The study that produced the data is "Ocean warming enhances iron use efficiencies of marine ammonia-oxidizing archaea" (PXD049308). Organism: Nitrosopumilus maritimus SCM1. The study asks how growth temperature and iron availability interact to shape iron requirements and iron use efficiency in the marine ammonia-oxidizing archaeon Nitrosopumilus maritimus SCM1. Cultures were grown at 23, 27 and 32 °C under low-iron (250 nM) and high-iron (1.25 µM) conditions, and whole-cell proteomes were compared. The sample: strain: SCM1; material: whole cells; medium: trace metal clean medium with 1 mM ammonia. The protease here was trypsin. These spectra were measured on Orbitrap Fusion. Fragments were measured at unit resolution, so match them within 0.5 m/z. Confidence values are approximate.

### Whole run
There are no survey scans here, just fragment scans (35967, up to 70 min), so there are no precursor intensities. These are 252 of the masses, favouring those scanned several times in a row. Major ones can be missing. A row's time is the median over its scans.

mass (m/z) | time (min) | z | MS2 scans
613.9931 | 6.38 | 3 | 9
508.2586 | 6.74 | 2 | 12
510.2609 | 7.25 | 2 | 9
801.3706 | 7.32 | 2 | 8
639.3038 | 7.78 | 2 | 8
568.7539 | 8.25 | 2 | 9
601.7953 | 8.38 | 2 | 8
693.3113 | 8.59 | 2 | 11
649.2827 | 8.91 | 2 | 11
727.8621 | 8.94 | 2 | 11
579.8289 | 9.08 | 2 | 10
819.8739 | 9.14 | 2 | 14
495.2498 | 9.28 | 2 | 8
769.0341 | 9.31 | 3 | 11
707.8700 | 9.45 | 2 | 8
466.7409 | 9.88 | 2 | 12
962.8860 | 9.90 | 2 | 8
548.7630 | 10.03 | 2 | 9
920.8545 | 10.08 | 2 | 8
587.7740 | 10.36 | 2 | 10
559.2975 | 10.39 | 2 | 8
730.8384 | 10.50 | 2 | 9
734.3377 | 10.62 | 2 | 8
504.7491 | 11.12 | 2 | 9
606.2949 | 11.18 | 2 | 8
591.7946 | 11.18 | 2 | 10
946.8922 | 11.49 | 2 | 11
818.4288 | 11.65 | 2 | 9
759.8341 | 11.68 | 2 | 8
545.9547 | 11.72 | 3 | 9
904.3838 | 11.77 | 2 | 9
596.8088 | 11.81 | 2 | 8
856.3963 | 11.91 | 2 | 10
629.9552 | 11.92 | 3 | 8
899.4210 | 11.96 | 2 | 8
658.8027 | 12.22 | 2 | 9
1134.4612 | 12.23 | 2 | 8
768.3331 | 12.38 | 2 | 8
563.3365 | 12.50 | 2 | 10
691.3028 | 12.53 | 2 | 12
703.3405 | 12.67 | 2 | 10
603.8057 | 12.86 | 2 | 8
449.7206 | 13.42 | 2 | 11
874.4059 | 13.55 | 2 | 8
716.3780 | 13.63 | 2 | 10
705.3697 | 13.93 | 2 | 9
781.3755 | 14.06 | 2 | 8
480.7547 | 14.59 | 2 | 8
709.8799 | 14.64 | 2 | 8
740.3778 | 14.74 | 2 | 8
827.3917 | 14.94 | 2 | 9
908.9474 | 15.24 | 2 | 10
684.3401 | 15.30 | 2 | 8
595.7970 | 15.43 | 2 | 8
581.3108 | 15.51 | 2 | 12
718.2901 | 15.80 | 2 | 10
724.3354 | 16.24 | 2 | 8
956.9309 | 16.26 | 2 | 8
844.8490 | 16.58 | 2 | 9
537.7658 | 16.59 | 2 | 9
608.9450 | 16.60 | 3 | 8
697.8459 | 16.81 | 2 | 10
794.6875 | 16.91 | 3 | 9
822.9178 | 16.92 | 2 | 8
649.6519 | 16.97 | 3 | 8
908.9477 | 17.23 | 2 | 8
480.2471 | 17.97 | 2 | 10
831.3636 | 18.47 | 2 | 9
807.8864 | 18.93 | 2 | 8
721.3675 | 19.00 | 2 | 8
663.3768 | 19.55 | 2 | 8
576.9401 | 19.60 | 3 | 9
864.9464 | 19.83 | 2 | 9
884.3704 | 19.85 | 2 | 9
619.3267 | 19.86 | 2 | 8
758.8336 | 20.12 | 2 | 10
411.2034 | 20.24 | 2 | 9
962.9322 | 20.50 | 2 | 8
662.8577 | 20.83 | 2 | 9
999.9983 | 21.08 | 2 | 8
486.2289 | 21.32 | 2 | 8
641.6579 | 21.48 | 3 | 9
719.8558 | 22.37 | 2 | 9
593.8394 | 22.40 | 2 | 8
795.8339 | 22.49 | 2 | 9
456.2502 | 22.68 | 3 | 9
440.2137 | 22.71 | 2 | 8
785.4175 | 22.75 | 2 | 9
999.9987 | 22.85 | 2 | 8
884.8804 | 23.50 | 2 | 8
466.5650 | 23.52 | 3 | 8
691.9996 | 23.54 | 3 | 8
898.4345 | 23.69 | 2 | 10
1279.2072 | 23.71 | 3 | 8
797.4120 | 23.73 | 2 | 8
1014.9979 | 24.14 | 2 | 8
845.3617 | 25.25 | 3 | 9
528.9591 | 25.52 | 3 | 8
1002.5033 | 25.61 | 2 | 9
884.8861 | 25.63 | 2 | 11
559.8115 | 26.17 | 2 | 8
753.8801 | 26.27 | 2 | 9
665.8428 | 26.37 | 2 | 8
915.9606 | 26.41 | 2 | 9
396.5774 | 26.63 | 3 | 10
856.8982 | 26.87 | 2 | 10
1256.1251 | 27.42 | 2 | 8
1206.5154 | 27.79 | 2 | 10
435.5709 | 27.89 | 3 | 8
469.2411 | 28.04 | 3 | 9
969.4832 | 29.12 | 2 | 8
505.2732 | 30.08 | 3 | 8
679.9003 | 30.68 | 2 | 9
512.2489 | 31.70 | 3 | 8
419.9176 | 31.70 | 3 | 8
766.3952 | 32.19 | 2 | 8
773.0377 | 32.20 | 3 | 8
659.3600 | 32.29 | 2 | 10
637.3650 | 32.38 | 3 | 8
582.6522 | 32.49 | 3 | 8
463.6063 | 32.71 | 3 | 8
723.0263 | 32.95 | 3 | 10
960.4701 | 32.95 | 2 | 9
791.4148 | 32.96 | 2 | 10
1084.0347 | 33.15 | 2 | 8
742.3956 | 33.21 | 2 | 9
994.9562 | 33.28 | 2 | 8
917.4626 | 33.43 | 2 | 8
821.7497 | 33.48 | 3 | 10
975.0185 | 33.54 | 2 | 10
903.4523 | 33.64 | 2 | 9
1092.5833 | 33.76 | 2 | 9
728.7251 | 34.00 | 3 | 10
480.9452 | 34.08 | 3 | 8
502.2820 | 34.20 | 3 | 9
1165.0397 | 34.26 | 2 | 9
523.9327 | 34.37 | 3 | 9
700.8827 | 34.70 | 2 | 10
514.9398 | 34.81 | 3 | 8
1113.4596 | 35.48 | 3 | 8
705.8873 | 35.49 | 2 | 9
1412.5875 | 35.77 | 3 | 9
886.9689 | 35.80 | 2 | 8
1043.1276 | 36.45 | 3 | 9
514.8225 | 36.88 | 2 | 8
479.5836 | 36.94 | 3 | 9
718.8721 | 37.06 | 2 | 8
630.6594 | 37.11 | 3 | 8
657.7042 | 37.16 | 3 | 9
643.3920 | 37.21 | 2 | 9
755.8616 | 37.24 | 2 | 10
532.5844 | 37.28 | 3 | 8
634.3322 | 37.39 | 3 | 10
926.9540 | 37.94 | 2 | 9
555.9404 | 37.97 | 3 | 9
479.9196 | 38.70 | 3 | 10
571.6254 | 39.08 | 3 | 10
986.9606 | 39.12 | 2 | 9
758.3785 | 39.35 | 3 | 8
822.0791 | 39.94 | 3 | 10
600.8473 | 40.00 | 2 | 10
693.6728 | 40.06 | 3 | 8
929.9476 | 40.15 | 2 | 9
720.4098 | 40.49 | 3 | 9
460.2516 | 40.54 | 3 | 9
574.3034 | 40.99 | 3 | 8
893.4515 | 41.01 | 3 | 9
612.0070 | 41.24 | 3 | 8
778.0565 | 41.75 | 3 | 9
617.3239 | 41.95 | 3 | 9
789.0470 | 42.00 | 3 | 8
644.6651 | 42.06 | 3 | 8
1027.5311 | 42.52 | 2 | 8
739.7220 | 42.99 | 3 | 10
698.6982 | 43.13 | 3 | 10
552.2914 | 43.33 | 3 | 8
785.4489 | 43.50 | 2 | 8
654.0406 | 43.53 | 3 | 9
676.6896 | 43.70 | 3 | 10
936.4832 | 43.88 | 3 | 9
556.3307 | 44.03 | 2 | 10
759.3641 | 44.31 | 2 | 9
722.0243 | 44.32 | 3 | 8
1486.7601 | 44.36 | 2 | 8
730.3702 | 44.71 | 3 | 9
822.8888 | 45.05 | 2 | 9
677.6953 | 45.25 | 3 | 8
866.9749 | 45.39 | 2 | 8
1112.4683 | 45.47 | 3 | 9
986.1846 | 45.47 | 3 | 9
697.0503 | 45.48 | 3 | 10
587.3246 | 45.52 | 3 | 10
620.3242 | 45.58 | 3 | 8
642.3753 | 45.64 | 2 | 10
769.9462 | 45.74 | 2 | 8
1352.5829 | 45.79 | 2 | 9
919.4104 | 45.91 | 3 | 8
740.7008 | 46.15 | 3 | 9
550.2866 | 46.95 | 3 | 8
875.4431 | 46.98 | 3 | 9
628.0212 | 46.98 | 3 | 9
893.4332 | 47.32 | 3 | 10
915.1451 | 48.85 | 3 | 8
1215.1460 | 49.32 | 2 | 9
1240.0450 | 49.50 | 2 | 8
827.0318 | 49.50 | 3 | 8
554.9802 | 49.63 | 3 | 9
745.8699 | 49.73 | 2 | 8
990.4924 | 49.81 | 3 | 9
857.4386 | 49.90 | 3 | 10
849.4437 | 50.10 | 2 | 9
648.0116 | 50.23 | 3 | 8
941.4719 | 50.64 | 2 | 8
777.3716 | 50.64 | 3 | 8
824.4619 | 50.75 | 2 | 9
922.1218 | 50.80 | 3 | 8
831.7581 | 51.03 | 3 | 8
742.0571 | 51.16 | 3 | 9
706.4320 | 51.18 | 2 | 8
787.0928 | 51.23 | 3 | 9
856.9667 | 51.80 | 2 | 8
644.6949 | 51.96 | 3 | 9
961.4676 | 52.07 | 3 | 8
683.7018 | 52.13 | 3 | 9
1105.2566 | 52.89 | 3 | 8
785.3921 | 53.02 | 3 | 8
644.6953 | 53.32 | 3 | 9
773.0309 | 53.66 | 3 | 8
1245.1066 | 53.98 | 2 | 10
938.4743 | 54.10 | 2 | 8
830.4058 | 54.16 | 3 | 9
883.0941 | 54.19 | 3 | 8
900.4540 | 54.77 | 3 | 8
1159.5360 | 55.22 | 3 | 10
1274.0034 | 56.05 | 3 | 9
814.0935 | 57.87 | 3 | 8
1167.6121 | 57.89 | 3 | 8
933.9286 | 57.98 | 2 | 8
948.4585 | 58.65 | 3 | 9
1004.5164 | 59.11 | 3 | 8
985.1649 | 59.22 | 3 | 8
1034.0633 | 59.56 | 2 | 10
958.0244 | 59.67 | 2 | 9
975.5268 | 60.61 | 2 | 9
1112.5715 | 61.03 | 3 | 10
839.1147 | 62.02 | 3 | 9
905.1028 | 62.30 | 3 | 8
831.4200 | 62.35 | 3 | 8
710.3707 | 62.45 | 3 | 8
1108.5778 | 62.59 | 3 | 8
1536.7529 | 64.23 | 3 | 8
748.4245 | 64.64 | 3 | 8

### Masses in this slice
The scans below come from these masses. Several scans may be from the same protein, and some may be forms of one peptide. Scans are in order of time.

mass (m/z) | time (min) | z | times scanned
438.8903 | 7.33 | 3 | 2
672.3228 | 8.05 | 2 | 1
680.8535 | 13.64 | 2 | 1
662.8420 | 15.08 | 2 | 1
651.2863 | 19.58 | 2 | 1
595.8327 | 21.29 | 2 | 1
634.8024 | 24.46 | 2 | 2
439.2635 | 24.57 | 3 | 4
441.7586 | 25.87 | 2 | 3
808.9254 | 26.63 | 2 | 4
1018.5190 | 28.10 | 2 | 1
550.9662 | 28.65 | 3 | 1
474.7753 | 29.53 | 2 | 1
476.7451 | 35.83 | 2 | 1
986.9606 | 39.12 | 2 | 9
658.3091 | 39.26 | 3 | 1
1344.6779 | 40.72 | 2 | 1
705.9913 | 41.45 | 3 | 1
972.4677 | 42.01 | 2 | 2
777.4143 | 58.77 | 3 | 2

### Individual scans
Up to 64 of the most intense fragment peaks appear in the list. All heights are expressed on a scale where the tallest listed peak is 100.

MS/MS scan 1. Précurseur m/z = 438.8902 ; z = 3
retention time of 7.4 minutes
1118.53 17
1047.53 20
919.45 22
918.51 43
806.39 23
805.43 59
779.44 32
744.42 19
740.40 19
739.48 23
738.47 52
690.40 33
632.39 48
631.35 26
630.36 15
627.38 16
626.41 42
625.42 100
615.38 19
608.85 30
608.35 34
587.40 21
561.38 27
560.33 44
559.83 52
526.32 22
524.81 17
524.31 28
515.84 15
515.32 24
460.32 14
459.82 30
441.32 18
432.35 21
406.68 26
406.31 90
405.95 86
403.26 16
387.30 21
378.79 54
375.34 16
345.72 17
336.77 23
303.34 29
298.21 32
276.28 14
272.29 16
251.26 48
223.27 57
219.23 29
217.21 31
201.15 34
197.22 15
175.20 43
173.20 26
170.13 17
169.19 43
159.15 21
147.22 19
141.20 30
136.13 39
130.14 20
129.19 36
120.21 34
Explained peaks: 175.20 y1, 303.34 y2, 432.35 y3, 561.38 y4, 690.40 y5, 345.72 y5 2+, 805.43 y6, 403.26 y6 2+, 918.51 y7, 459.82 y7 2+, 1047.53 y8, 524.31 y8 2+, 1118.53 y9, 559.83 y9 2+, 608.35 y10 2+, 406.31 y10 3+, 197.22 b2, 625.42 b6, 336.77 y5-H2O 2+, 515.32 y8-H2O 2+, 169.19 a2, 626.41 b6 iso1, 806.39 y6 iso1, 919.45 y7 iso1
Match: VPAELDEEEKR (prob. 99%)

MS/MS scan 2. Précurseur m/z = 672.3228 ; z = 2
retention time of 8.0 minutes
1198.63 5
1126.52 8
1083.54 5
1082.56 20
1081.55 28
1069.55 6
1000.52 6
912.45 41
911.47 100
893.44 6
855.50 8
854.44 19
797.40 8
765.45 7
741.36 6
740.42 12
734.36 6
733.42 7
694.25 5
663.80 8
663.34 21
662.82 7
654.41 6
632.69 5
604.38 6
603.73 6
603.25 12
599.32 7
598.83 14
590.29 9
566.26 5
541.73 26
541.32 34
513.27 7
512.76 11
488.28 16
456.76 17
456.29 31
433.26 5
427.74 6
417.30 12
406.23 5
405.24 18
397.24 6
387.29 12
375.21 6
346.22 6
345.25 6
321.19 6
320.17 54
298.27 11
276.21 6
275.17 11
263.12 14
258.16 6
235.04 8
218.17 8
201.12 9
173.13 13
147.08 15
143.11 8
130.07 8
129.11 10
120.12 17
Explained peaks: 147.08 y1, 218.17 y2, 275.17 y3, 346.22 y4, 417.30 y5, 488.28 y6, 603.25 y7, 740.42 y8, 797.40 y9, 854.44 y10, 427.74 y10 2+, 911.47 y11, 456.29 y11 2+, 512.76 y12 2+, 1081.55 y13, 541.32 y13 2+, 598.83 y14 2+, 263.12 b2, 320.17 b3, 433.26 b4, 741.36 b8, 1069.55 b12, 1126.52 b13, 129.11 y1-H2O, 201.12 y2-NH3, 258.16 y3-NH3, 893.44 y11-H2O, 235.04 a2, 405.24 a4, 663.34 prec-H2O 2+, 855.50 y10 iso1, 912.45 y11 iso1, 1082.56 y13 iso1
Match: FDGIGGGHDAAAGAK (prob. 99%)

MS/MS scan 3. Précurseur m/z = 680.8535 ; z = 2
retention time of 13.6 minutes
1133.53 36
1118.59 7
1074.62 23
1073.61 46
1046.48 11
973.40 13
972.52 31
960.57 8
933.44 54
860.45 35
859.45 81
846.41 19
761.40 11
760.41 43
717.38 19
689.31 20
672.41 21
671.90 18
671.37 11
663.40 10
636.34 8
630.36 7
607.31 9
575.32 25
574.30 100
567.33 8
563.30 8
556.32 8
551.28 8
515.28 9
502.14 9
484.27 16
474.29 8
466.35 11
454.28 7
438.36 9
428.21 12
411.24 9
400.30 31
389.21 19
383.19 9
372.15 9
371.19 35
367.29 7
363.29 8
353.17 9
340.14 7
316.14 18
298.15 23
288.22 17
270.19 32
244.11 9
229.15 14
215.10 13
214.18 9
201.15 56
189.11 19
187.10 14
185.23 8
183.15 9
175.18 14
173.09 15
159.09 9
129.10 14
Explained peaks: 363.29 y3, 574.30 y5, 689.31 y6, 760.41 y7, 859.45 y8, 972.52 y9, 1073.61 y10, 630.36 y12 2+, 189.11 b2, 288.22 b3, 389.21 b4, 129.10 y1-H2O, 244.11 y2-H2O, 556.32 y5-H2O, 671.37 y6-H2O, 270.19 b3-H2O, 371.19 b4-H2O, 484.27 b5-H2O, 474.29 a5, 671.90 prec-H2O 2+, 372.15 b4-H2O iso1, 575.32 y5 iso1, 761.40 y7 iso1, 860.45 y8 iso1, 973.40 y9 iso1, 1074.62 y10 iso1
Match: TSVTIVADPNTDK (prob. 99%)

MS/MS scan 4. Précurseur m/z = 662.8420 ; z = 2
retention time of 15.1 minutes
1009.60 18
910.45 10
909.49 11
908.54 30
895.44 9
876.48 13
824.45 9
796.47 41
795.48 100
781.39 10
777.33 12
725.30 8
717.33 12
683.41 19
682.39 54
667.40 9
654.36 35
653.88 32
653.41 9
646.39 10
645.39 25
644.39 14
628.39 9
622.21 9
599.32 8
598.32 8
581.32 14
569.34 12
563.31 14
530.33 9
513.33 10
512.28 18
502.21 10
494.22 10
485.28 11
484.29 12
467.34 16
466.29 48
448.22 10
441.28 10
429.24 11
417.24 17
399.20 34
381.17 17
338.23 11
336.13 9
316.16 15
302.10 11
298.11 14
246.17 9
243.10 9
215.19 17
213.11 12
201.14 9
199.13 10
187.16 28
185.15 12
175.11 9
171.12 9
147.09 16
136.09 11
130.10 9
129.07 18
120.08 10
Explained peaks: 147.09 y1, 466.29 y3, 581.32 y4, 682.39 y5, 795.48 y6, 908.54 y7, 1009.60 y8, 598.32 y10 2+, 187.16 b2, 316.16 b3, 417.24 b4, 530.33 b5, 563.31 y4-H2O, 298.11 b3-H2O, 399.20 b4-H2O, 512.28 b5-H2O, 653.88 prec-H2O 2+, 136.09 imm Y, 467.34 y3 iso1, 683.41 y5 iso1, 796.47 y6 iso1, 909.49 y7 iso1
Match: EGETILTDYRK (prob. 99%)

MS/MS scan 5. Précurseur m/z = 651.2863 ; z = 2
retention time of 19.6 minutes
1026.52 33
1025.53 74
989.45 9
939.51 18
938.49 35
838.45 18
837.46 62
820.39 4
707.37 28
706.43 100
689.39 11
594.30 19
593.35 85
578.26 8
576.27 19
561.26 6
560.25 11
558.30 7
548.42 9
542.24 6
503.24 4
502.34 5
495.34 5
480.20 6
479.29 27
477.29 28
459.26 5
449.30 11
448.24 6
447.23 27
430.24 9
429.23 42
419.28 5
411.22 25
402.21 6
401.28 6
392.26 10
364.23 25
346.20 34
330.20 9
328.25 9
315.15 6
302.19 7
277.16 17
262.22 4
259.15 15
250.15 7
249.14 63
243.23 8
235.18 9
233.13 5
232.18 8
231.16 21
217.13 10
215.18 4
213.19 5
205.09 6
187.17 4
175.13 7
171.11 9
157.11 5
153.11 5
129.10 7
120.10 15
Explained peaks: 175.13 y1, 232.18 y2, 392.26 y3, 479.29 y4, 593.35 y5, 706.43 y6, 837.46 y7, 419.28 y7 2+, 938.49 y8, 1025.53 y9, 277.16 b2, 364.23 b3, 157.11 y1-H2O, 215.18 y2-NH3, 576.27 y5-NH3, 689.39 y6-NH3, 820.39 y7-NH3, 259.15 b2-H2O, 346.20 b3-H2O, 447.23 b4-H2O, 578.26 b5-H2O, 249.14 a2, 120.10 imm F, 480.20 y4 iso1, 594.30 y5 iso1, 707.37 y6 iso1, 838.45 y7 iso1, 939.51 y8 iso1, 1026.52 y9 iso1
Match: EFSTMLNSC[+57.0215]GR (prob. 99%)

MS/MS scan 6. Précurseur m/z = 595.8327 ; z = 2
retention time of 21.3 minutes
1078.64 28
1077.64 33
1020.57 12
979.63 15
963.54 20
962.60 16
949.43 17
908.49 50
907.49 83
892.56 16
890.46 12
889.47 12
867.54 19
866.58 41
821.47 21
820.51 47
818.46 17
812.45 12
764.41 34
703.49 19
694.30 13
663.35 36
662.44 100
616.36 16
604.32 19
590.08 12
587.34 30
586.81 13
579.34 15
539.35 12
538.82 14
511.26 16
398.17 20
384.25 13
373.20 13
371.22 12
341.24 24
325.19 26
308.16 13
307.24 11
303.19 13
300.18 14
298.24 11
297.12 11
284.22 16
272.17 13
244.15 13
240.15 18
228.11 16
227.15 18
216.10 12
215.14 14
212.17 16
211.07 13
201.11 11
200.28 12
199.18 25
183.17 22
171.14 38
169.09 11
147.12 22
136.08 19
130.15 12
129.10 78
Explained peaks: 662.44 y5, 820.51 y7, 907.49 y8, 1020.57 y9, 1077.64 y10, 539.35 y10 2+, 171.14 b2, 284.22 b3, 371.22 b4, 272.17 y2-NH3, 889.47 y8-H2O, 511.26 b6-H2O or y9 2+, 586.81 prec-H2O 2+, 136.08 imm Y, 663.35 y5 iso1, 821.47 y7 iso1, 908.49 y8 iso1, 1078.64 y10 iso1
Match: IGLSGTPIYNR (prob. 99%)

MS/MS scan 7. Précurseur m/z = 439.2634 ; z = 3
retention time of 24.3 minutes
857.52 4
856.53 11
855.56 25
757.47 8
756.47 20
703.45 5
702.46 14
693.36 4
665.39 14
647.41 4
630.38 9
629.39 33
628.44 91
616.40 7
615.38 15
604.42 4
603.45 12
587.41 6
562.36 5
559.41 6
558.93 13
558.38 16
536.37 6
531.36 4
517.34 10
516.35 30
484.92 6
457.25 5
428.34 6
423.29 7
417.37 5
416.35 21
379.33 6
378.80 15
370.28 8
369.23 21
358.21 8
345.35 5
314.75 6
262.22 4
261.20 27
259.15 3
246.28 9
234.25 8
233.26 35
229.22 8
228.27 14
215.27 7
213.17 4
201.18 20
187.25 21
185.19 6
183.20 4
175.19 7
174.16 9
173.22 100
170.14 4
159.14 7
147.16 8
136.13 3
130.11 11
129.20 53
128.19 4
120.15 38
Explained peaks: 246.28 y2, 345.35 y3, 416.35 y4, 531.36 y5, 628.44 y6, 314.75 y6 2+, 756.47 y7, 378.80 y7 2+, 855.56 y8, 428.34 y8 2+, 484.92 y9 2+, 558.38 y10 2+, 201.18 b2, 228.27 y2-H2O, 183.20 b2-H2O, 173.22 a2, 120.15 imm F, 417.37 y4 iso1, 629.39 y6 iso1, 757.47 y7 iso1, 856.53 y8 iso1
Match: SLFIVKPDAVAR (prob. 99%)

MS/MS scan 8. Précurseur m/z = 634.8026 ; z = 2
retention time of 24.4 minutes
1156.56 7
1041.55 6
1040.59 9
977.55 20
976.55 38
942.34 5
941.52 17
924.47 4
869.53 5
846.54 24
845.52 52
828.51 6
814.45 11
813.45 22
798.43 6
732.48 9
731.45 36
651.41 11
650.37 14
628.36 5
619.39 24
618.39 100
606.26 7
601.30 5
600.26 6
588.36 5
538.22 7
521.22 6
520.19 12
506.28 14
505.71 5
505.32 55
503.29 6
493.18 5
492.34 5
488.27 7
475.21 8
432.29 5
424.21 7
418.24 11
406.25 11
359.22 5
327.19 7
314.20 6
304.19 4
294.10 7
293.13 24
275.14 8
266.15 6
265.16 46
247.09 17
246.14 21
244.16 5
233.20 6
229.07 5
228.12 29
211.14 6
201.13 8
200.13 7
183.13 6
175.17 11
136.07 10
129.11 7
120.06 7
Explained peaks: 175.17 y1, 304.19 y2, 418.24 y3, 505.32 y4, 618.39 y5, 731.45 y6, 845.52 y7, 976.55 y8, 293.13 b2, 424.21 b3, 538.22 b4, 488.27 y4-NH3, 828.51 y7-NH3, 275.14 b2-H2O, 406.25 b3-H2O, 520.19 b4-H2O, 265.16 a2, 136.07 imm Y, 619.39 y5 iso1, 732.48 y6 iso1, 846.54 y7 iso1, 977.55 y8 iso1
Match: EYMNILSNER (prob. 99%)

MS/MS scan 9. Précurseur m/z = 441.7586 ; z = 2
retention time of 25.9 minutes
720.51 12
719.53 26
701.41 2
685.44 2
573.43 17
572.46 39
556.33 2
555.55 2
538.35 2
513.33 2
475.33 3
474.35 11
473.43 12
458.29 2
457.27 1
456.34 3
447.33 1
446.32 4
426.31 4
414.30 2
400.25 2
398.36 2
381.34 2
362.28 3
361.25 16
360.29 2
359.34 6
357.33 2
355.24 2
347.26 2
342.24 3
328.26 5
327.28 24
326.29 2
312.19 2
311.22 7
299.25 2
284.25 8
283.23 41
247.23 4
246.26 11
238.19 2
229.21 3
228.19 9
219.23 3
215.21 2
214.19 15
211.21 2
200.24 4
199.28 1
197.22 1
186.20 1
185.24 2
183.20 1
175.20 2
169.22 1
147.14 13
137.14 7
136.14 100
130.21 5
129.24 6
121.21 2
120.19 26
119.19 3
Explained peaks: 147.14 y1, 246.26 y2, 359.34 y3, 473.43 y4, 572.46 y5, 719.53 y6, 311.22 b2, 129.24 y1-H2O, 228.19 y2-H2O, 342.24 y3-NH3, 456.34 y4-NH3, 283.23 a2, 120.19 imm F, 573.43 y5 iso1, 720.51 y6 iso1
Match: YFVNLVK (prob. 99%)

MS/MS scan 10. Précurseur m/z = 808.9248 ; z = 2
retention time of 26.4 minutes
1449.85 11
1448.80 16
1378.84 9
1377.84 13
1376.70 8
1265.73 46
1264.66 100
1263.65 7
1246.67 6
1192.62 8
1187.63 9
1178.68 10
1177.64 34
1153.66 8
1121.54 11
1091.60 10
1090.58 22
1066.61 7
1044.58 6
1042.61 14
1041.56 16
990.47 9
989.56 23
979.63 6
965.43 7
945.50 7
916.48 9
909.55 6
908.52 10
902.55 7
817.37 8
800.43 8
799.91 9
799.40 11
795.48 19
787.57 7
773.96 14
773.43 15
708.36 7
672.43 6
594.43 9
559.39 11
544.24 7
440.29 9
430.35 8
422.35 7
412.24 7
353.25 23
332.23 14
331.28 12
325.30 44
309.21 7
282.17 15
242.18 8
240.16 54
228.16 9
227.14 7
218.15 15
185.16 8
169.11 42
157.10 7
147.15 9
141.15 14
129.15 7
Explained peaks: 147.15 y1, 218.15 y2, 331.28 y3, 430.35 y4, 559.39 y5, 672.43 y6, 787.57 y7, 902.55 y8, 989.56 y9, 1090.58 y10, 1177.64 y11, 1264.66 y12, 1377.84 y13, 1448.80 y14, 773.43 y15 2+, 169.11 b2, 240.16 b3, 353.25 b4, 440.29 b5, 945.50 b10, 1187.63 b12, 129.15 y1-H2O, 1246.67 y12-H2O, 422.35 b5-H2O, 141.15 a2, 325.30 a4, 799.91 prec-H2O 2+, 990.47 y9 iso1, 1091.60 y10 iso1, 1178.68 y11 iso1, 1265.73 y12 iso1, 1378.84 y13 iso1, 1449.85 y14 iso1
Match: APAISSTSDDIEVLAK (prob. 99%)

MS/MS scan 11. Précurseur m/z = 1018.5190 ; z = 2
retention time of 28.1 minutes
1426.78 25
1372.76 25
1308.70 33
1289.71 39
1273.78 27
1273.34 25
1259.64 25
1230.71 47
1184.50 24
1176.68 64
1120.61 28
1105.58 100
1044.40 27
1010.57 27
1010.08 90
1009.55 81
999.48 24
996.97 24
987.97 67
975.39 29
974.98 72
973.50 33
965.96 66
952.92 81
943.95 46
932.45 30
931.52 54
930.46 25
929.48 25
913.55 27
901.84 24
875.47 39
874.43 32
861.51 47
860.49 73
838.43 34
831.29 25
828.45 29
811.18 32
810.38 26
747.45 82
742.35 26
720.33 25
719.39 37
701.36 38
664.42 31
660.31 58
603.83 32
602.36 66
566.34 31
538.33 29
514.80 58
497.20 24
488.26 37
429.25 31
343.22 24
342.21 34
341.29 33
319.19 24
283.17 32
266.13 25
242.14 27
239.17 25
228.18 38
Explained peaks: 488.26 y4, 602.36 y5, 701.36 y6, 838.43 y7, 1105.58 y10, 1176.68 y11, 1289.71 y12, 1426.78 y13, 747.45 b6, 860.49 b7, 931.52 b8, 514.80 b9 2+, 913.55 b8-H2O, 283.17 a2, 719.39 a6, 1009.55 prec-H2O 2+, 861.51 b7 iso1, 932.45 b8 iso1
Match: YFLDAHLAPAVHVNPDEK (prob. 99%)

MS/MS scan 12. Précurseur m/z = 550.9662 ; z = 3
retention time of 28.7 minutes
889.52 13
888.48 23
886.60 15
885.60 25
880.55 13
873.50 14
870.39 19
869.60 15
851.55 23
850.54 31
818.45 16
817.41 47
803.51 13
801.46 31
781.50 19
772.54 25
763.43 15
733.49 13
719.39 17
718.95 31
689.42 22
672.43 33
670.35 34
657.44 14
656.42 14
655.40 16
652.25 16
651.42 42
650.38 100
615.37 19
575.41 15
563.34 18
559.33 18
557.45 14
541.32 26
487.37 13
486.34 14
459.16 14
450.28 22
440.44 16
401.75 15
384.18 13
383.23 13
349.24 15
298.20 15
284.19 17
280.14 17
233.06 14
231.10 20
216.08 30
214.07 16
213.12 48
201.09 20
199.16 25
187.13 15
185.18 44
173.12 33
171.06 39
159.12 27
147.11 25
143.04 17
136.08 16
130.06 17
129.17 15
Explained peaks: 147.11 y1, 349.24 y3, 450.28 y4, 563.34 y5, 650.38 y6, 763.43 y7, 850.54 y8, 187.13 b2, 559.33 b5, 280.14 b5 2+, 672.43 b6, 801.46 b7, 888.48 b8, 129.17 y1-H2O, 298.20 b3-NH3, 541.32 b5-H2O, 655.40 b6-NH3, 159.12 a2, 651.42 y6 iso1, 889.52 b8 iso1
Match: SVKDELESISITTTK (prob. 99%)

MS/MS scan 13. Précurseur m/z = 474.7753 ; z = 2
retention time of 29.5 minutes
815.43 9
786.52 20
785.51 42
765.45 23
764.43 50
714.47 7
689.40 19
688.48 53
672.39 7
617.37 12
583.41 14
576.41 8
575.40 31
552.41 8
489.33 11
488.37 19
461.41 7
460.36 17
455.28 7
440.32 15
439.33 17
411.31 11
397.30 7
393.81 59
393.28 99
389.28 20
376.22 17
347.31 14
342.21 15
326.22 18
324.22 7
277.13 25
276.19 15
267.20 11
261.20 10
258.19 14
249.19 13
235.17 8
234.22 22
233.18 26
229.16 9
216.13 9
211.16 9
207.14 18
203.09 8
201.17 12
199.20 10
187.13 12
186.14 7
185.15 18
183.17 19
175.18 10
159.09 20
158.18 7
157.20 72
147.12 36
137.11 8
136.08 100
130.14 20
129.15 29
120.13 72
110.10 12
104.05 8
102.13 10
Explained peaks: 147.12 y1, 234.22 y2, 347.31 y3, 460.36 y4, 575.40 y5, 688.48 y6, 785.51 y7, 393.28 y7 2+, 261.20 b2, 129.15 y1-H2O, 233.18 a2, 461.41 y4 iso1, 576.41 y5 iso1, 689.40 y6 iso1, 786.52 y7 iso1
Match: YPLDILSK (prob. 99%)

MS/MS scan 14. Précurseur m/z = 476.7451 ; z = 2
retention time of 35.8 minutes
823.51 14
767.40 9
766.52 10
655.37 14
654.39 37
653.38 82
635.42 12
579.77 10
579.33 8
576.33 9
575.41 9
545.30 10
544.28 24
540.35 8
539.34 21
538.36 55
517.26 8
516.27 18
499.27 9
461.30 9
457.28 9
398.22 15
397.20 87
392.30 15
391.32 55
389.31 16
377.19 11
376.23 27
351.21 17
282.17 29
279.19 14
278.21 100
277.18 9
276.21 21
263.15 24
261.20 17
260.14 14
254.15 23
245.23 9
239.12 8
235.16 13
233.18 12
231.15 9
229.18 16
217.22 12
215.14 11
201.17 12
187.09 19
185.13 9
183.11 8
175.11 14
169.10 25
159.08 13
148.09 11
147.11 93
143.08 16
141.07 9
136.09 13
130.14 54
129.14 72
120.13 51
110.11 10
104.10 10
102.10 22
Explained peaks: 147.11 y1, 278.21 y2, 391.32 y3, 538.36 y4, 653.38 y5, 766.52 y6, 823.51 y7, 187.09 b2, 129.14 y1-H2O, 260.14 y2-H2O, 261.20 y2-NH3, 169.10 b2-H2O, 282.17 b3-H2O, 397.20 b4-H2O, 544.28 b5-H2O, 102.10 a1, 159.08 a2, 104.10 imm M, 120.13 imm F, 392.30 y3 iso1, 398.22 b4-H2O iso1, 539.34 y4 iso1, 545.30 b5-H2O iso1, 654.39 y5 iso1
Match: EGLDFLMK (prob. 99%)

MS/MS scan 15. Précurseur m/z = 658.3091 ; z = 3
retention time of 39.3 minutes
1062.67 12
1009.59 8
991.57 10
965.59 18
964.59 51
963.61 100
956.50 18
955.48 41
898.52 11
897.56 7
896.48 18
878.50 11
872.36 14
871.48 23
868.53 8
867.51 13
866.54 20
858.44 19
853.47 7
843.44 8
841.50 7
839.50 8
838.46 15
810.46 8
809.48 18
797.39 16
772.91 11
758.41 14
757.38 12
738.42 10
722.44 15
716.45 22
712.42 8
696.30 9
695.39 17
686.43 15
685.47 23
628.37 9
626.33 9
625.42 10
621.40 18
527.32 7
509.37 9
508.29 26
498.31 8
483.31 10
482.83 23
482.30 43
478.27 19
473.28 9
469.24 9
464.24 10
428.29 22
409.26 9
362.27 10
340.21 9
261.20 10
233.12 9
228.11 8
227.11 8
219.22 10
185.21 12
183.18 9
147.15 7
Explained peaks: 147.15 y1, 362.27 y3, 695.39 y5, 858.44 y6, 955.48 y7, 478.27 y7 2+, 838.46 y14 2+, 628.37 b7, 757.38 b8, 871.48 b9, 853.47 b9-H2O, 797.39 b14-H2O 2+, 183.18 a2, 696.30 y5 iso1, 872.36 b9 iso1, 956.50 y7 iso1
Match: IPSGASDENFPYFWSQK (prob. 99%)

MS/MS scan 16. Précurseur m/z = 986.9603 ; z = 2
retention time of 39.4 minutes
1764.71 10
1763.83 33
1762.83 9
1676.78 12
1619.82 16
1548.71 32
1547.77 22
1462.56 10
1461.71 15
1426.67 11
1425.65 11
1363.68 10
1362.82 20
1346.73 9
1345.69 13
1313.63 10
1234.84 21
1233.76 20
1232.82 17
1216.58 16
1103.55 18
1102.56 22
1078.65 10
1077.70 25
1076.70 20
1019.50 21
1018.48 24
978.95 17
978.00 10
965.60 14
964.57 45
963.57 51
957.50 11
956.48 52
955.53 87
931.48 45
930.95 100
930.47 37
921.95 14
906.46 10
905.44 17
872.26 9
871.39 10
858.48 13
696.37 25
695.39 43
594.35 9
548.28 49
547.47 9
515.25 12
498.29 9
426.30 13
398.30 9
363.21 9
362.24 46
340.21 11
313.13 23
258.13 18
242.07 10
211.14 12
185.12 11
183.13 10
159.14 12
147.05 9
Same neutral mass as scan 15, at another charge and at about the same time. The peaks in common include scan 15's b9, y1, y3, y5, y6 and y7.
Explained peaks: 147.05 y1, 362.24 y3, 548.28 y4, 695.39 y5, 858.48 y6, 955.53 y7, 1102.56 y8, 1216.58 y9, 1345.69 y10, 1547.77 y12, 1762.83 y15, 930.47 y16 2+, 211.14 b2, 426.30 b5, 871.39 b9, 1018.48 b10, 1425.65 b13, 258.13 y2-NH3, 183.13 a2, 398.30 a5, 978.00 prec-H2O 2+, 159.14 imm W, 363.21 y3 iso1, 696.37 y5 iso1, 956.48 y7 iso1, 1103.55 y8 iso1, 1346.73 y10 iso1, 1426.67 b13 iso1
Match: IPSGASDENFPYFWSQK (prob. 99%)

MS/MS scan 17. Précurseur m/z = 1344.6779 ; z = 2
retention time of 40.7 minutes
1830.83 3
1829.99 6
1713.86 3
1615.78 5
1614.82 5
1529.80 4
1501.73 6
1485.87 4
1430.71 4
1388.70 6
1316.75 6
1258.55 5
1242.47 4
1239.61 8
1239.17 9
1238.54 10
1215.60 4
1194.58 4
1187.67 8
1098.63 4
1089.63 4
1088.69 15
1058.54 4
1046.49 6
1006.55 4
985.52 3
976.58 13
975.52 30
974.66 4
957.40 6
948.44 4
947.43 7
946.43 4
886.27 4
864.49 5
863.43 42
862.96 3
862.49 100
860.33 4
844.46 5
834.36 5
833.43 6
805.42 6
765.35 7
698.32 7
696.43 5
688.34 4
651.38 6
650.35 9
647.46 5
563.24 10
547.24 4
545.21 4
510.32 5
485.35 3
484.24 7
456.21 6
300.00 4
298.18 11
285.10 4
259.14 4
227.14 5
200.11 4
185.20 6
Explained peaks: 563.24 y5, 650.35 y6, 765.35 y7, 862.49 y8, 975.52 y9, 1088.69 y10, 1187.67 y11, 1316.75 y12, 1430.71 y13, 1529.80 y14, 1829.99 y17, 1238.54 y22 2+, 510.32 b5, 696.43 b6, 1258.55 b11, 1501.73 b13, 1713.86 b15, 844.46 y8-H2O, 185.20 a2, 976.58 y9 iso1, 1089.63 y10 iso1, 1830.83 y17 iso1
Match: LVPEAWYGENVNEVIIPDSTESVK (prob. 99%)

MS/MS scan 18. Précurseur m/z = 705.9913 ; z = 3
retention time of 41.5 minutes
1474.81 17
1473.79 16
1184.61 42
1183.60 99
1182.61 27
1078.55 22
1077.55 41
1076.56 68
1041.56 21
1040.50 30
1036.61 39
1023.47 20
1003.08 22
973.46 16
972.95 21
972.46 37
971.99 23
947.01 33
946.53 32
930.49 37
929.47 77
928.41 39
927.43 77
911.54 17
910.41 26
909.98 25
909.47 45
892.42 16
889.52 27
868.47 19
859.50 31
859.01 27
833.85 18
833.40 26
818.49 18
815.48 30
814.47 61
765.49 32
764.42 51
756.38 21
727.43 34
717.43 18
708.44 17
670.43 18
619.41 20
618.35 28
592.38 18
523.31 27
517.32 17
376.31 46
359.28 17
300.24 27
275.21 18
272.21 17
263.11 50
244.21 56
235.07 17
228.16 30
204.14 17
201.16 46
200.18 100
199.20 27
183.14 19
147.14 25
Explained peaks: 147.14 y1, 204.14 y2, 275.21 y3, 376.31 y4, 523.31 y5, 670.43 y6, 727.43 y7, 814.47 y8, 929.47 y9, 1076.56 y10, 199.20 b2, 300.24 b3, 756.38 b7, 927.43 b9, 1040.50 b10, 359.28 y4-NH3, 1023.47 b10-NH3, 272.21 a3, 815.48 y8 iso1, 928.41 b9 iso1, 930.49 y9 iso1, 1041.56 b10 iso1, 1077.55 y10 iso1
Match: TPTPDDENGLFDSGFFTAGK (prob. 99%)

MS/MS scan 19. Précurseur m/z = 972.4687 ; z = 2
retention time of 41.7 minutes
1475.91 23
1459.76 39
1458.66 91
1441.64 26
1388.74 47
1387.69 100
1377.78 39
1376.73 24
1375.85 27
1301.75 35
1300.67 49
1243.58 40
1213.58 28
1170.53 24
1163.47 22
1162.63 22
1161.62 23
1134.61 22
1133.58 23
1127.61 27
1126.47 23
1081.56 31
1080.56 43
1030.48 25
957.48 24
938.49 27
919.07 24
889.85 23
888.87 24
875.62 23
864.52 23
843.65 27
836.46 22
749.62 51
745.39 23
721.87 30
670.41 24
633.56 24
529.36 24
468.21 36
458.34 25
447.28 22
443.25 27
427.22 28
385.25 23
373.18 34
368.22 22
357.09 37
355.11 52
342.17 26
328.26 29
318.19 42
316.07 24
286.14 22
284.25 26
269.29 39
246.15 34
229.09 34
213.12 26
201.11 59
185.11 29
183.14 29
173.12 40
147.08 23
Explained peaks: 147.08 y1, 246.15 y2, 749.62 y7, 1080.56 y10, 1243.58 y11, 1300.67 y12, 1387.69 y13, 1458.66 y14, 201.11 b2, 316.07 b3, 373.18 b4, 1441.64 y14-NH3, 183.14 b2-H2O, 355.11 b4-H2O, 468.21 b5-H2O, 173.12 a2, 458.34 a5, 529.36 a6, 836.46 a9, 864.52 y8 or b9, 1081.56 y10 iso1, 1301.75 y12 iso1, 1388.74 y13 iso1, 1459.76 y14 iso1
Match: SIDGIASGYTDDGLGFEVK (prob. 99%)

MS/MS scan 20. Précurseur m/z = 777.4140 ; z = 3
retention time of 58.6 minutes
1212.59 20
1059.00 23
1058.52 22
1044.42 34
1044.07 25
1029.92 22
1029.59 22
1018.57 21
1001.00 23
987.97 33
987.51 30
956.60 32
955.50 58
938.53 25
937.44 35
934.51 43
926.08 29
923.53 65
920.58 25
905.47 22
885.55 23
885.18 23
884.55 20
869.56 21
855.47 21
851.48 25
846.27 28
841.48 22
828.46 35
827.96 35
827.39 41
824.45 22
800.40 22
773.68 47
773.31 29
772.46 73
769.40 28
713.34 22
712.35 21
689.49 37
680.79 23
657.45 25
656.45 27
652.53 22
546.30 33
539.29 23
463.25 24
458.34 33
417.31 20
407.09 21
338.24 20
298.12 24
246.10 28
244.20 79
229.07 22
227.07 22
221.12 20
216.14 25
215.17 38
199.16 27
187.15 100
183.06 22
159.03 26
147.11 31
Explained peaks: 147.11 y1, 244.20 y2, 458.34 y4, 827.39 y15 2+, 934.51 y17 2+, 1059.00 y19 2+, 215.17 b2, 463.25 b4, 937.44 b17 2+, 987.97 b18 2+, 1044.42 b19 2+, 227.07 y2-NH3, 298.12 b3-H2O, 187.15 a2, 546.30 b5-H2O or y15-H2O 3+
Match: TLTFTLTGESNNEHLTITLPK (prob. 90%)

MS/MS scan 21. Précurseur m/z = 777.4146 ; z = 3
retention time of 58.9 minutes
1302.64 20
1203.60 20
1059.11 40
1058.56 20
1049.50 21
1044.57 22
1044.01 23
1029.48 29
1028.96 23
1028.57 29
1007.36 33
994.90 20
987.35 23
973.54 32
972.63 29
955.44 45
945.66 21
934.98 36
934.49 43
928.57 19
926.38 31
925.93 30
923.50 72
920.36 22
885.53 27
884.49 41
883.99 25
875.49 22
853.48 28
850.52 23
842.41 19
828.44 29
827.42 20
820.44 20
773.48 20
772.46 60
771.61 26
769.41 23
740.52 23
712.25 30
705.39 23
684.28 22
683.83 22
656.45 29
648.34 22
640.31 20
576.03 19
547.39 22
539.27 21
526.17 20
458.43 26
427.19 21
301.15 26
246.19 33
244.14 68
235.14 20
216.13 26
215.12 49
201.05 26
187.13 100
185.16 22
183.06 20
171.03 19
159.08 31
The same precursor as scan 20 and at about the same time. Recurring here: that scan's b2, b19 2+, y2, y4, y15 2+, y17 2+ and y19 2+.
Explained peaks: 244.14 y2, 458.43 y4, 684.28 y12 2+, 827.42 y15 2+, 883.99 y16 2+, 934.49 y17 2+, 1058.56 y19 2+, 215.12 b2, 987.35 b18 2+, 1044.01 b19 2+, 187.13 a2, 526.17 b10 2+ or y9 2+, 640.31 y11 2+ or b12 2+, 771.61 prec-H2O 3+
Match: TLTFTLTGESNNEHLTITLPK (prob. 99%)

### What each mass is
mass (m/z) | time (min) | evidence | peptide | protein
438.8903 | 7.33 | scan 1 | VPAELDEEEKR | Phosphoesterase DHHA1 (A9A4V1)
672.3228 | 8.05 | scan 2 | FDGIGGGHDAAAGAK | Phosphoesterase DHHA1 (A9A4V1)
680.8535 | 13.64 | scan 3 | TSVTIVADPNTDK | nadX
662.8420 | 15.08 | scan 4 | EGETILTDYRK | Phosphoesterase DHHA1 (A9A4V1)
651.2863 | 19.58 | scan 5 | EFSTMLNSC[+57.0215]GR | Phosphoesterase DHHA1 (A9A4V1)
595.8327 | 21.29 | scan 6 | IGLSGTPIYNR | SNF2-related protein (A9A4D3)
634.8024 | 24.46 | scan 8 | EYMNILSNER | Phosphoesterase DHHA1 (A9A4V1)
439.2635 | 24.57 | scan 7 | SLFIVKPDAVAR | ndk
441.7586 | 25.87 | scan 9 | YFVNLVK | pdxT
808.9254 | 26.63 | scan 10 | APAISSTSDDIEVLAK | pdxT
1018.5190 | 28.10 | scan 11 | YFLDAHLAPAVHVNPDEK | Blue (type 1) copper domain-containing protein (A9A2A3)
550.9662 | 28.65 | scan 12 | SVKDELESISITTTK | nadX
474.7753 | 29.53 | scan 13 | YPLDILSK | SNF2-related protein (A9A4D3)
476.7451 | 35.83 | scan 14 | EGLDFLMK | SNF2-related protein (A9A4D3)
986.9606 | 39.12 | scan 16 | IPSGASDENFPYFWSQK | Blue (type 1) copper domain-containing protein (A9A2A3)
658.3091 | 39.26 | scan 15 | IPSGASDENFPYFWSQK | Blue (type 1) copper domain-containing protein (A9A2A3)
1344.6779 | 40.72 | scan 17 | LVPEAWYGENVNEVIIPDSTESVK | SNF2-related protein (A9A4D3)
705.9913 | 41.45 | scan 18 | TPTPDDENGLFDSGFFTAGK | Blue (type 1) copper domain-containing protein (A9A2A3)
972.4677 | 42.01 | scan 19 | SIDGIASGYTDDGLGFEVK | Blue (type 1) copper domain-containing protein (A9A2A3)
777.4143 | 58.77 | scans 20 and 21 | TLTFTLTGESNNEHLTITLPK | Blue (type 1) copper domain-containing protein (A9A2A3)

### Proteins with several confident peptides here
- Scans 1, 2, 4, 5 and 8: 5 peptides of Phosphoesterase DHHA1 (Nmar_1509, A9A4V1). These scans cover residues 246-256, 299-309, 330-340, 344-353 and 432-446 of its 473 residues.
- Scans 3 and 12: 2 peptides of L-aspartate dehydrogenase (nadX, A9A1F7). These scans cover residues 134-148 and 207-219 of its 272 residues.
- Scans 6, 13, 14 and 17: 4 peptides of SNF2-related protein (Nmar_0726, A9A4D3). These scans cover residues 38-61, 70-77, 120-127 and 267-277 of its 574 residues.
- Scans 9 and 10: 2 peptides of Pyridoxal 5'-phosphate synthase subunit PdxT (pdxT, A9A4S0). These scans cover residues 149-164 and 195-201 of its 205 residues.
- Scans 11, 15, 16, 18, 19, 20 and 21: 5 peptides of Blue (type 1) copper domain-containing protein (Nmar_0918, A9A2A3). These scans cover residues 30-46, 85-104 and 141-198 of its 280 residues.